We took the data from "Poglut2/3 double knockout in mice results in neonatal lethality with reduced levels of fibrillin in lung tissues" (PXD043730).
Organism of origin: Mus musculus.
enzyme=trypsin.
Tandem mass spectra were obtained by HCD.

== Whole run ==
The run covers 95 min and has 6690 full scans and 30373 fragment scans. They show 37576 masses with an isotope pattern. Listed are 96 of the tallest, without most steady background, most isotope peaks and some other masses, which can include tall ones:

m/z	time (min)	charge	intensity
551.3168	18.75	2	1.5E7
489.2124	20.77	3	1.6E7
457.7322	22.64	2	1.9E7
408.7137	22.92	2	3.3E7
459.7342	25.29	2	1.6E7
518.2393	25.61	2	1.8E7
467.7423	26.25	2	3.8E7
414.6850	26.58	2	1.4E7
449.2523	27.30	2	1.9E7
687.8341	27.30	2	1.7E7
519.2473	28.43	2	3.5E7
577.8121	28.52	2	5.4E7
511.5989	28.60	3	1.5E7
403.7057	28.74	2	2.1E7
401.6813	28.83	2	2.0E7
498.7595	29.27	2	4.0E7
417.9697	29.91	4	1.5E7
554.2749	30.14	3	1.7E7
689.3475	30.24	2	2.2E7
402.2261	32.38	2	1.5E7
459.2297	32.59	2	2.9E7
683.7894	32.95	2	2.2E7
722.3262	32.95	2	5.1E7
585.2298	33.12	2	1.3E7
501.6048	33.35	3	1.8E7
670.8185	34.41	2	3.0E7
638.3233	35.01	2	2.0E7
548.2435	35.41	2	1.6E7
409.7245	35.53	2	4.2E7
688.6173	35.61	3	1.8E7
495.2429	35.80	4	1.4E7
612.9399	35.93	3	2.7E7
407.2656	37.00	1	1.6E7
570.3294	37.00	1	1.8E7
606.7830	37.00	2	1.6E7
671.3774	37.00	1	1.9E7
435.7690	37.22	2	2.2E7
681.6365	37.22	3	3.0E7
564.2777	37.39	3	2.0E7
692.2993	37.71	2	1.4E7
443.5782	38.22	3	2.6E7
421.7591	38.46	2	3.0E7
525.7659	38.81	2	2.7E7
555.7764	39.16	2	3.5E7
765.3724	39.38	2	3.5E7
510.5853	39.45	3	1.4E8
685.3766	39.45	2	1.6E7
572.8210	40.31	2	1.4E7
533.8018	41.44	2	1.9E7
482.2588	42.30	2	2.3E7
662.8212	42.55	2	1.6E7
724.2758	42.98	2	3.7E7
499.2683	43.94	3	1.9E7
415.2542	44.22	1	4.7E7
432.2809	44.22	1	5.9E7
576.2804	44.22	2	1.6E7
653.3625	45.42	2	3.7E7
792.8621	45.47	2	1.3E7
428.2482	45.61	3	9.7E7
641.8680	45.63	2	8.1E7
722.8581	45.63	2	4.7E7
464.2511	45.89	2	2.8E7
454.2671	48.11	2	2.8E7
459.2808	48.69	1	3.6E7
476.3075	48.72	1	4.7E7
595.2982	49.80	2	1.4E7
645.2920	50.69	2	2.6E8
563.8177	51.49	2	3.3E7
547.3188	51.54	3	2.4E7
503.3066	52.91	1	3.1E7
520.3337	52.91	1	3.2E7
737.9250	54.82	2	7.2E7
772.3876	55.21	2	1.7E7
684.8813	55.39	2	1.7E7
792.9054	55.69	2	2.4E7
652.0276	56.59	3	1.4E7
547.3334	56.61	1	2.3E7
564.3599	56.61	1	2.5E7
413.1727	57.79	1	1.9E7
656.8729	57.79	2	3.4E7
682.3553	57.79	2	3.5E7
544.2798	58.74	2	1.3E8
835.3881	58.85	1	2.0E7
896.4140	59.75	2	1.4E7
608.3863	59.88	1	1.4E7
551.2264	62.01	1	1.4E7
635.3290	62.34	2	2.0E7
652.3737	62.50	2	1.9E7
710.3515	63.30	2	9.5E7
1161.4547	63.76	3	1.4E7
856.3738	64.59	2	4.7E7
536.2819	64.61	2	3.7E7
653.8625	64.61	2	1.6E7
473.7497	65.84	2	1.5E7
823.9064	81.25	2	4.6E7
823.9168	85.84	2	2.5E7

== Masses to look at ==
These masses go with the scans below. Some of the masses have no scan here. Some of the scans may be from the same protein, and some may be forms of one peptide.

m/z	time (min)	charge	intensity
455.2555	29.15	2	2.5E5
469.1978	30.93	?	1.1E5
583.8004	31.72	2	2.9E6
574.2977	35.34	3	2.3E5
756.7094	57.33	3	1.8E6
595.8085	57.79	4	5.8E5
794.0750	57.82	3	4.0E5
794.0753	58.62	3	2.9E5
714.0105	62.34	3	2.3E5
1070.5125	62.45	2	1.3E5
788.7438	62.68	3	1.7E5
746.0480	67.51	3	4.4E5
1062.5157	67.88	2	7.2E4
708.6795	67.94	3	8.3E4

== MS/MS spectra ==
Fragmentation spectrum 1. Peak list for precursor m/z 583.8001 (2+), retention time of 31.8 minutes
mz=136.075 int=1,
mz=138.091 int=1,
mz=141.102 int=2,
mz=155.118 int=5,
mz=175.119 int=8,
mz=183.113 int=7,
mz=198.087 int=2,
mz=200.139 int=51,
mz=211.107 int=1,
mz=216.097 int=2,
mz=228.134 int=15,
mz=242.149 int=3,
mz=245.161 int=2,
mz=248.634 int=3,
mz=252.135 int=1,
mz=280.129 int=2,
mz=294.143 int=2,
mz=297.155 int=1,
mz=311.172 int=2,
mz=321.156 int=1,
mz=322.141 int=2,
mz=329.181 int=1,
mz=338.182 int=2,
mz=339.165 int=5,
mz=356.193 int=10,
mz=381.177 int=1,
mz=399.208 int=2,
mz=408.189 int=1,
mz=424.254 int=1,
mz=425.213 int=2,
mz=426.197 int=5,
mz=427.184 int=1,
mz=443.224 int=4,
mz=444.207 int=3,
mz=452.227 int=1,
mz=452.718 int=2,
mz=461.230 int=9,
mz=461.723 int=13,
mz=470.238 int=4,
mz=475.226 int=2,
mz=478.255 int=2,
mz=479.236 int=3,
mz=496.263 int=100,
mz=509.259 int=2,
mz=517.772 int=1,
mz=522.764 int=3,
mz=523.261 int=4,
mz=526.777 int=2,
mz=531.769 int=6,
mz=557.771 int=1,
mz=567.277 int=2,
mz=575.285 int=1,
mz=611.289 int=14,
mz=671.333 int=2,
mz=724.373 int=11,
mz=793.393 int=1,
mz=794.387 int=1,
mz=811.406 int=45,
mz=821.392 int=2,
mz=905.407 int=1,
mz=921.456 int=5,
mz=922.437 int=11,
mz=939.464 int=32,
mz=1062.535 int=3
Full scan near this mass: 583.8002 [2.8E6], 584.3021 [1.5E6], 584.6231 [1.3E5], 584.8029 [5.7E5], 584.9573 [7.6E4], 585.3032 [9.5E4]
Assignments: 175.119: y1; 198.087: internal QS-H2O; 200.139: a2; 211.107: b2-NH3; 216.097: internal QS; 228.134: b2; 242.149: internal LQ; 311.172: internal LQS-H2O; 329.181: internal LQS; 338.182: b3-H2O; 339.165: b3-NH3; 356.193: b3; 399.208: y3; 425.213: b4-H2O; 426.197: b4-NH3; 443.224: b4; 444.207: internal QSLD; 461.230: y8-H2O^2; 461.723: y8-NH3^2; 470.238: y8^2; 478.255: y4-H2O; 479.236: y4-NH3; 496.263: y4; 517.772: y9-H2O^2; 526.777: y9^2; 575.285: p-NH3^2; 611.289: y5; 671.333: b6; 724.373: y6; 793.393: y7-H2O; 794.387: y7-NH3; 811.406: y7; 921.456: y8-H2O; 922.437: y8-NH3; 939.464: y8
First choice: NLQSLDPSHR - 99%
Protein: Cholecystokinin (Cck, P09240)

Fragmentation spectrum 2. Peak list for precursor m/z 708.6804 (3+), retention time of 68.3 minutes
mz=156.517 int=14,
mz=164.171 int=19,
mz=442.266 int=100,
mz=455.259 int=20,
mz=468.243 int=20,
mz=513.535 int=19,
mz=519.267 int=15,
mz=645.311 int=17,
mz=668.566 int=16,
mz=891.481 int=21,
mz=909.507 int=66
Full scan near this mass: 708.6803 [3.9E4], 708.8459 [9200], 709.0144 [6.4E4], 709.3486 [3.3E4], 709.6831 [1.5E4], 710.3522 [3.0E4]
Assignments: 442.266: y4; 455.259: y8^2; 468.243: internal PELQ; 891.481: y8-H2O; 909.507: y8
First choice: FTTM[+15.9949]MVTLNC[+57.0215]PELQPPTK - 30%; or FTTMM[+15.9949]VTLNC[+57.0215]PELQPPTK - 30%
Protein: Gremlin-1 (Grem1, O70326), if the peptide is right

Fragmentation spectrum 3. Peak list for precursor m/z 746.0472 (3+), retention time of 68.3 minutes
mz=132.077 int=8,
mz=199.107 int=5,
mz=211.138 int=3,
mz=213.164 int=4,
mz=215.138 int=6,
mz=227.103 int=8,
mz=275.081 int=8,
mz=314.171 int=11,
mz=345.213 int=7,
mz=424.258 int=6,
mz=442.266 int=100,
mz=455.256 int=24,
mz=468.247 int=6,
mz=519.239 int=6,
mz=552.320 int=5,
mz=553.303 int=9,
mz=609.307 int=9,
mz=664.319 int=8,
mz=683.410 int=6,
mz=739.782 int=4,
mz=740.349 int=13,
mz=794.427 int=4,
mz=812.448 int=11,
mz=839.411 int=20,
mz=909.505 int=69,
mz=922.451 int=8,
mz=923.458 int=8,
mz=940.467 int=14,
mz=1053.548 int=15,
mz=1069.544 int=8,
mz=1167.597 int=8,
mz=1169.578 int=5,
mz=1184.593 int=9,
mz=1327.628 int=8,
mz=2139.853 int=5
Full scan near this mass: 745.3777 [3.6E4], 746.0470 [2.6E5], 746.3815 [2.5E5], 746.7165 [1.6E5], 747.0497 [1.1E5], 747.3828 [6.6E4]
Assignments: 199.107: internal PT; 215.138: internal TL; 227.103: internal PE; 275.081: internal NC[+57.0215]; 345.213: y3; 424.258: y4-H2O; 442.266: y4; 455.256: y8^2; 468.247: internal PELQ; 552.320: y5-H2O; 553.303: y5-NH3; 609.307: b5; 664.319: b11^2; 683.410: y6; 740.349: b6; 812.448: y7; 839.411: b7; 909.505: y8; 922.451: b8-H2O; 923.458: b8-H2O 13C; 940.467: b8; 1053.548: b9; 1069.544: y9; 1167.597: b10; 1327.628: b11
First choice: KFTTMMVTLNC[+57.0215]PELQPPTK - 99%
Protein: Gremlin-1 (Grem1, O70326)

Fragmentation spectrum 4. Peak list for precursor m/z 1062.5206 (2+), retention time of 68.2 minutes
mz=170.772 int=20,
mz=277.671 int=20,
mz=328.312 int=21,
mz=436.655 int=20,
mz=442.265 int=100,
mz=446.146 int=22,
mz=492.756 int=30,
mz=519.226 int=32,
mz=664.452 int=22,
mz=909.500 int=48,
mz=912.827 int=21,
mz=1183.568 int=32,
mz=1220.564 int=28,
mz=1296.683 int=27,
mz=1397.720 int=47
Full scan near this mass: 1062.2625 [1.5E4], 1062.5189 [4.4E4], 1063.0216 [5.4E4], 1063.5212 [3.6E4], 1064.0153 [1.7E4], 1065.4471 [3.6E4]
Assignments: 442.265: y4; 909.500: y8; 1183.568: y10; 1296.683: y11; 1397.720: y12
First choice: FTTM[+15.9949]MVTLNC[+57.0215]PELQPPTK - 50%; or FTTMM[+15.9949]VTLNC[+57.0215]PELQPPTK - 40%
Protein: Gremlin-1 (Grem1, O70326)

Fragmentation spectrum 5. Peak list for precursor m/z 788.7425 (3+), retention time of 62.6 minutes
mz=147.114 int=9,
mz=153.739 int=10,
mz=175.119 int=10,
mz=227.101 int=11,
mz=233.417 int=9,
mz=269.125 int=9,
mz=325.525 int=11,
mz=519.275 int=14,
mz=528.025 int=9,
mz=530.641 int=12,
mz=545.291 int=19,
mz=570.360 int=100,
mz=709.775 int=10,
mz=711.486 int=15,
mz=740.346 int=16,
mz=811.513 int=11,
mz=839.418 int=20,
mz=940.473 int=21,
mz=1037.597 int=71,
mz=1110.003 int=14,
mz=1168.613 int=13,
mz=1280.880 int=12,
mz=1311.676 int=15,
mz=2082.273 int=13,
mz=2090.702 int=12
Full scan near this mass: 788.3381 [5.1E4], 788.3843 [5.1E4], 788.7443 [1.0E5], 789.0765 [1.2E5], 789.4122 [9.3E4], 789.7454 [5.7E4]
Relative to scan 3, this peptide measures about 128.09 Da heavier. Recurring here: scan 3's b6, b7 and b8. Moved by the same mass: that scan's y4 to 570.360 (y5 here), y6 to 811.513 (y7 here), y8 to 1037.597 (y9 here).
Assignments: 147.114: y1; 227.101: internal PE; 570.360: y5; 740.346: b6; 811.513: y7; 839.418: b7; 940.473: b8; 1037.597: y9; 1311.676: y11
First choice: KFTTMMVTLNC[+57.0215]PELQPPTKK - 90%
Protein: Gremlin-1 (Grem1, O70326)

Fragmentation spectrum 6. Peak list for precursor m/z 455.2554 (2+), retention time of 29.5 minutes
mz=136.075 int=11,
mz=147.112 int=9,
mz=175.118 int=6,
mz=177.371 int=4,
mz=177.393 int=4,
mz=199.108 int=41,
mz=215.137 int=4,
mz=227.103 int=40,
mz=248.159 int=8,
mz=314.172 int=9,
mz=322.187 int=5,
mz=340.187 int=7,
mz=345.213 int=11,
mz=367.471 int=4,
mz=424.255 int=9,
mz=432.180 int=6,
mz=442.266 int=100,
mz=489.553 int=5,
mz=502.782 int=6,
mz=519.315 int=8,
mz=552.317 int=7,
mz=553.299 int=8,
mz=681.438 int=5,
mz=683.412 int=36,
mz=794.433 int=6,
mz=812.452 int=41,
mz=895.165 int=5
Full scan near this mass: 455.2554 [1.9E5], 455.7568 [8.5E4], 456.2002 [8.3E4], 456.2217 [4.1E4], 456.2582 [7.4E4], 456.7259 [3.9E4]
Against scan 3, this peptide measures about 1326.62 Da lighter. Shared peaks include scan 3's y3, y4, y6 and y7.
Assignments: 147.112: y1; 199.108: a2; 227.103: b2; 248.159: y2; 340.187: b3; 345.213: y3; 424.255: y4-H2O; 442.266: y4; 552.317: y5-H2O; 553.299: y5-NH3; 683.412: y6; 794.433: y7-H2O; 812.452: y7
First choice: PELQPPTK - 99%
Protein: Gremlin-1 (Grem1, O70326)

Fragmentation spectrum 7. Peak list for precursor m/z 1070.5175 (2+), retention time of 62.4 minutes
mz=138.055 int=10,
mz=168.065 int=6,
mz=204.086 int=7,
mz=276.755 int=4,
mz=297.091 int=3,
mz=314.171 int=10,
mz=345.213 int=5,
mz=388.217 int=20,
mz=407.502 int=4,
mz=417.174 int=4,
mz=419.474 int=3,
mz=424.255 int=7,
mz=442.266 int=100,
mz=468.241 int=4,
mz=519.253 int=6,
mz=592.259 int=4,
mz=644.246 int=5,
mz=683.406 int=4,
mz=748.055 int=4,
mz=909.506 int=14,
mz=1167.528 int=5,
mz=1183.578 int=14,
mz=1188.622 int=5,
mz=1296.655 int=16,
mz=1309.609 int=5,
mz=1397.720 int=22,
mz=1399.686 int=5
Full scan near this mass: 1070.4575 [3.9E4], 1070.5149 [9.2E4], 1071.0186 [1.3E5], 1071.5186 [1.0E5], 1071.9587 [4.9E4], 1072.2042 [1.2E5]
Compared with scan 3, this peptide measures about 96.10 Da lighter. Shared peaks include scan 3's y3, y4, y6 and y8. Moved by the same mass: that scan's b6 to 644.246 (b5 here).
Assignments: 345.213: y3; 424.255: y4-H2O; 442.266: y4; 644.246: b5; 683.406: y6; 909.506: y8; 1183.578: y10; 1296.655: y11; 1397.720: y12
First choice: FTTM[+15.9949]M[+15.9949]VTLNC[+57.0215]PELQPPTK - 90%
Protein: Gremlin-1 (Grem1, O70326)

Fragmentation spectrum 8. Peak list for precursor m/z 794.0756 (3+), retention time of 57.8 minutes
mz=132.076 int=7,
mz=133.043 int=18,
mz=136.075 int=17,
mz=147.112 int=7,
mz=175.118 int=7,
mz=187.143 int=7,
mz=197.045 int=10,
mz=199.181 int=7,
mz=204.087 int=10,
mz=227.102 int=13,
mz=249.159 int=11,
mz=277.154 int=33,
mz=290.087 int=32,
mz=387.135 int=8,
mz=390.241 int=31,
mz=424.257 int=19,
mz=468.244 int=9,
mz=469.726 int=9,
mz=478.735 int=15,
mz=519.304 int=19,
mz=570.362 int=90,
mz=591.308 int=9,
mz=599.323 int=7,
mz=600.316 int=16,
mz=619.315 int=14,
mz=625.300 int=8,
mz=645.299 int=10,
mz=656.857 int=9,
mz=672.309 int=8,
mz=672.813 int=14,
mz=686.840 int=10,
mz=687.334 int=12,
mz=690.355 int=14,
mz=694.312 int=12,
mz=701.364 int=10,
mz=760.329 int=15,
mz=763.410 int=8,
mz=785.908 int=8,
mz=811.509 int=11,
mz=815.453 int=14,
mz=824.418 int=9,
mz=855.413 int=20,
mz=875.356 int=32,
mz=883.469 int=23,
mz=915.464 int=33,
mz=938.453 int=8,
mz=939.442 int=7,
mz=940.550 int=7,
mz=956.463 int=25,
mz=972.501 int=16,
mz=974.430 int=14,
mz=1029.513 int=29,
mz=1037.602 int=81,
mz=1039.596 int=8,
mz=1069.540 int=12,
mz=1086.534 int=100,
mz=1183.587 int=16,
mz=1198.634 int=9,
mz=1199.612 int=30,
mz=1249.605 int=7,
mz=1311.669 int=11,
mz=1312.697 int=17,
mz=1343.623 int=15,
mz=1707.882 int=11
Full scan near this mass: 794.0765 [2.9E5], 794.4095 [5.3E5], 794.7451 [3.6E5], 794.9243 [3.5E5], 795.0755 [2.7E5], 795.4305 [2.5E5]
Compared with scan 5, the neutral mass is about 16.00 Da heavier. Shared peaks include scan 5's y1, y5, y7, y9 and y11. Shifted by that mass: that scan's b7 to 855.413, b8 to 956.463.
Assignments: 133.043: immonium C(cam); 147.112: y1; 387.135: internal C[+57.0215]PE; 424.257: internal PPTK; 468.244: internal PELQ; 469.726: b8-H2O^2; 478.735: b8^2; 519.304: y9^2; 570.362: y5; 599.323: y10^2; 625.300: b5; 672.309: b11^2; 763.410: y13^2; 811.509: y7; 855.413: b7; 938.453: b8-H2O; 939.442: b8-NH3; 940.550: y8; 956.463: b8; 1037.602: y9; 1069.540: b9; 1183.587: b10; 1311.669: y11; 1343.623: b11
First choice: KFTTM[+15.9949]MVTLNC[+57.0215]PELQPPTKK - 85%; or KFTTMM[+15.9949]VTLNC[+57.0215]PELQPPTKK - 10%
Protein: Gremlin-1 (Grem1, O70326)
Likely also present: YLLLGGGPGAAAGSTAGR (2+, m/z 794.93): 175.118: y1; 277.154: b2; 390.241: b3; 619.315: y7; 690.355: y8; 915.464: y11; 1029.513: y13; 1086.534: y14; 1199.612: y15; 1312.697: y16

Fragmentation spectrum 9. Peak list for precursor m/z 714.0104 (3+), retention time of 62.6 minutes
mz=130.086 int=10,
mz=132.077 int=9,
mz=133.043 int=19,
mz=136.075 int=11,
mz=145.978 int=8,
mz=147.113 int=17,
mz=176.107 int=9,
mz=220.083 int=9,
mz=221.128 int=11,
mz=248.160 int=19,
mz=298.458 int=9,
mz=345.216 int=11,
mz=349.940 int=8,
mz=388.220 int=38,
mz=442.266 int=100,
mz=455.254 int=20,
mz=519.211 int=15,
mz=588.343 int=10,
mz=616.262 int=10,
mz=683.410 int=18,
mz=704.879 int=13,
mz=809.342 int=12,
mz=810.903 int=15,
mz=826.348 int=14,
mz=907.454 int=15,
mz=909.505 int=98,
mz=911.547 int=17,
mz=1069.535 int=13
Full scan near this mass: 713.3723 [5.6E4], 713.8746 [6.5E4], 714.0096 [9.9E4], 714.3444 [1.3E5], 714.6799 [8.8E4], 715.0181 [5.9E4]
Same neutral mass as scan 7, in a different charge state and at about the same time. The peaks in common include scan 7's y3, y4, y6 and y8.
Assignments: 130.086: y1-NH3; 133.043: immonium C(cam); 147.113: y1; 221.128: a2; 248.160: y2; 345.216: y3; 442.266: y4; 455.254: y8^2; 683.410: y6; 826.348: b7-H2O; 909.505: y8; 1069.535: y9
First choice: FTTM[+15.9949]M[+15.9949]VTLNC[+57.0215]PELQPPTK - 90%
Protein: Gremlin-1 (Grem1, O70326)

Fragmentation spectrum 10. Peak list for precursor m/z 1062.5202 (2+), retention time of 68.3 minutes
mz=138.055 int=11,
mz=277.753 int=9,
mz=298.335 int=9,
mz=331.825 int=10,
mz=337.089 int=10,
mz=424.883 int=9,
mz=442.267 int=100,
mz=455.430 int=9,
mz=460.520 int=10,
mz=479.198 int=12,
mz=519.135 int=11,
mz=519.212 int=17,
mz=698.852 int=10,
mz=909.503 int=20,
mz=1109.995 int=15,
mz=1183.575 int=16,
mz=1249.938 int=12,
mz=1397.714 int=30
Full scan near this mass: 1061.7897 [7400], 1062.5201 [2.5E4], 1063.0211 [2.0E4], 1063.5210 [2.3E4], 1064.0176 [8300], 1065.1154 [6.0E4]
Assignments: 442.267: y4; 479.198: b4-H2O; 909.503: y8; 1183.575: y10; 1397.714: y12
First choice: FTTM[+15.9949]MVTLNC[+57.0215]PELQPPTK - 50%; or FTTMM[+15.9949]VTLNC[+57.0215]PELQPPTK - 10%
Protein: Gremlin-1 (Grem1, O70326), if the peptide is right

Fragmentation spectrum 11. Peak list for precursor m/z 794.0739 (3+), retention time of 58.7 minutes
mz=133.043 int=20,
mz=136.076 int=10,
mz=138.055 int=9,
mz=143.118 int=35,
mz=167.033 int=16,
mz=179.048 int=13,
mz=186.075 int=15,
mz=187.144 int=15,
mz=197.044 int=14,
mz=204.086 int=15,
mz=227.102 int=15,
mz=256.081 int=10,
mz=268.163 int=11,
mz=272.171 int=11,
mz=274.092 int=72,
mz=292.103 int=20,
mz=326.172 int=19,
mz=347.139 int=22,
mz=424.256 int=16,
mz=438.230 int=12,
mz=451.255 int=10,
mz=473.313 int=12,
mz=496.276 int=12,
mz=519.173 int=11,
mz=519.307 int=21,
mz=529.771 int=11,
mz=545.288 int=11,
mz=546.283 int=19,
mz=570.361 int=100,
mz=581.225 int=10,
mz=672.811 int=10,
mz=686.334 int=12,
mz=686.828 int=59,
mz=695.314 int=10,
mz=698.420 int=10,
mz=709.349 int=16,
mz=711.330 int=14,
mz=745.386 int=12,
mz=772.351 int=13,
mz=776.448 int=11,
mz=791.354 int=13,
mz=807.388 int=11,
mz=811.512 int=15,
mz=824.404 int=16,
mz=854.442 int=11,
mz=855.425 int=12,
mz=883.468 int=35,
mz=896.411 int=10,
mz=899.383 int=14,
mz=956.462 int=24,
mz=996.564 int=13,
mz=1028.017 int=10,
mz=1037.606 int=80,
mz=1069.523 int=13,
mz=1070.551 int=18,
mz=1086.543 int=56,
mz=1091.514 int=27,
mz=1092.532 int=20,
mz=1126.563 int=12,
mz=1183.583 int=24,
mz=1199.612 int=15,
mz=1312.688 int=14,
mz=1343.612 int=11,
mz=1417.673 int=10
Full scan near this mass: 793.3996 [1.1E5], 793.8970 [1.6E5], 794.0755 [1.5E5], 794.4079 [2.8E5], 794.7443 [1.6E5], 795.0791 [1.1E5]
Assignments: 133.043: immonium C(cam); 424.256: internal PPTK; 473.313: y4; 519.307: y9^2; 570.361: y5; 698.420: y6; 811.512: y7; 855.425: b7; 956.462: b8; 1037.606: y9; 1069.523: b9; 1126.563: y19^2; 1183.583: b10; 1343.612: b11
First choice: KFTTM[+15.9949]MVTLNC[+57.0215]PELQPPTKK - 50%; or KFTTMM[+15.9949]VTLNC[+57.0215]PELQPPTKK - 50%
Protein: Gremlin-1 (Grem1, O70326)

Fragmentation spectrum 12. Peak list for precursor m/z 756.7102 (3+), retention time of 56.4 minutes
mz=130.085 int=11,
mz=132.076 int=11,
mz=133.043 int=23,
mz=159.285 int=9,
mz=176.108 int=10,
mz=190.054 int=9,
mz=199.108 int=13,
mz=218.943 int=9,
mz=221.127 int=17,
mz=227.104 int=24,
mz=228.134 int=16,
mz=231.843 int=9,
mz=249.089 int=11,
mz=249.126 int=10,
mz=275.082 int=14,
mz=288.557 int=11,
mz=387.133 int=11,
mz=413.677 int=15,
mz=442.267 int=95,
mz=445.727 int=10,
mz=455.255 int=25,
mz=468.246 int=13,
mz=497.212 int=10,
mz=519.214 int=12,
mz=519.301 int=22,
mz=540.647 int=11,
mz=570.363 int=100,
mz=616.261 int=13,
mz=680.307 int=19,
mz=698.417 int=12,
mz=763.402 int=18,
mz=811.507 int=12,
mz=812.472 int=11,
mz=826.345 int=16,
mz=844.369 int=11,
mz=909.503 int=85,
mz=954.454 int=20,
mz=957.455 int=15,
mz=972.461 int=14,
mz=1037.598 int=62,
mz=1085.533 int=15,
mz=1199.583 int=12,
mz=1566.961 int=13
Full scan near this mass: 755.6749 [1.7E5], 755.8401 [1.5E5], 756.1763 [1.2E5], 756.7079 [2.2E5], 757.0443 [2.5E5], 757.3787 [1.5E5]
Relative to scan 8, this peptide measures about 112.10 Da lighter. The peaks in common include that scan's y5, y7, y9, y9^2 and y13^2. Shifted by that mass: scan 8's b8 to 844.369 (b7 here), b9 to 957.455 (b8 here).
Assignments: 130.085: y1-NH3; 133.043: immonium C(cam); 221.127: a2; 249.126: b2; 387.133: internal C[+57.0215]PE; 468.246: internal PELQ; 497.212: b4; 519.301: y9^2; 570.363: y5; 698.417: y6; 763.402: y13^2; 811.507: y7; 826.345: b7-H2O; 844.369: b7; 957.455: b8; 1037.598: y9
First choice: FTTM[+15.9949]M[+15.9949]VTLNC[+57.0215]PELQPPTKK - 99%
Protein: Gremlin-1 (Grem1, O70326)

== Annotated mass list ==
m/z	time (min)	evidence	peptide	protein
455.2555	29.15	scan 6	PELQPPTK	Grem1
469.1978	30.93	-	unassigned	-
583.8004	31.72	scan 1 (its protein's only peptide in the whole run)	NLQSLDPSHR	Cck (rests on one peptide)
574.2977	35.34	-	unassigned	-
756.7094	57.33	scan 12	FTTM[+15.9949]M[+15.9949]VTLNC[+57.0215]PELQPPTKK	Grem1
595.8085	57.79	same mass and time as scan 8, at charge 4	KFTTM[+15.9949]MVTLNC[+57.0215]PELQPPTKK (site uncertain)	Grem1
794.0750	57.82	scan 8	KFTTM[+15.9949]MVTLNC[+57.0215]PELQPPTKK (site uncertain)	Grem1
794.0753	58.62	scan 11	KFTTM[+15.9949]MVTLNC[+57.0215]PELQPPTKK (site uncertain)	Grem1
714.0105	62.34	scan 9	FTTM[+15.9949]M[+15.9949]VTLNC[+57.0215]PELQPPTK	Grem1
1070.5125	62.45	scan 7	FTTM[+15.9949]M[+15.9949]VTLNC[+57.0215]PELQPPTK	Grem1
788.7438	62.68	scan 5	KFTTMMVTLNC[+57.0215]PELQPPTKK	Grem1
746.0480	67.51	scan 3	KFTTMMVTLNC[+57.0215]PELQPPTK	Grem1
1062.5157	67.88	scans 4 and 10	FTTM[+15.9949]MVTLNC[+57.0215]PELQPPTK (site uncertain)	Grem1
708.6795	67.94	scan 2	FTTM[+15.9949]MVTLNC[+57.0215]PELQPPTK (only a guess)	Grem1, if the peptide is right

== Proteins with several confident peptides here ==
- Scans 3, 4, 5, 6, 7, 8, 9, 11 and 12: 5 peptides of Gremlin-1 (Grem1, O70326). These scans cover residues 148-167 of its 184 residues. Scans 2 and 10 may belong here too.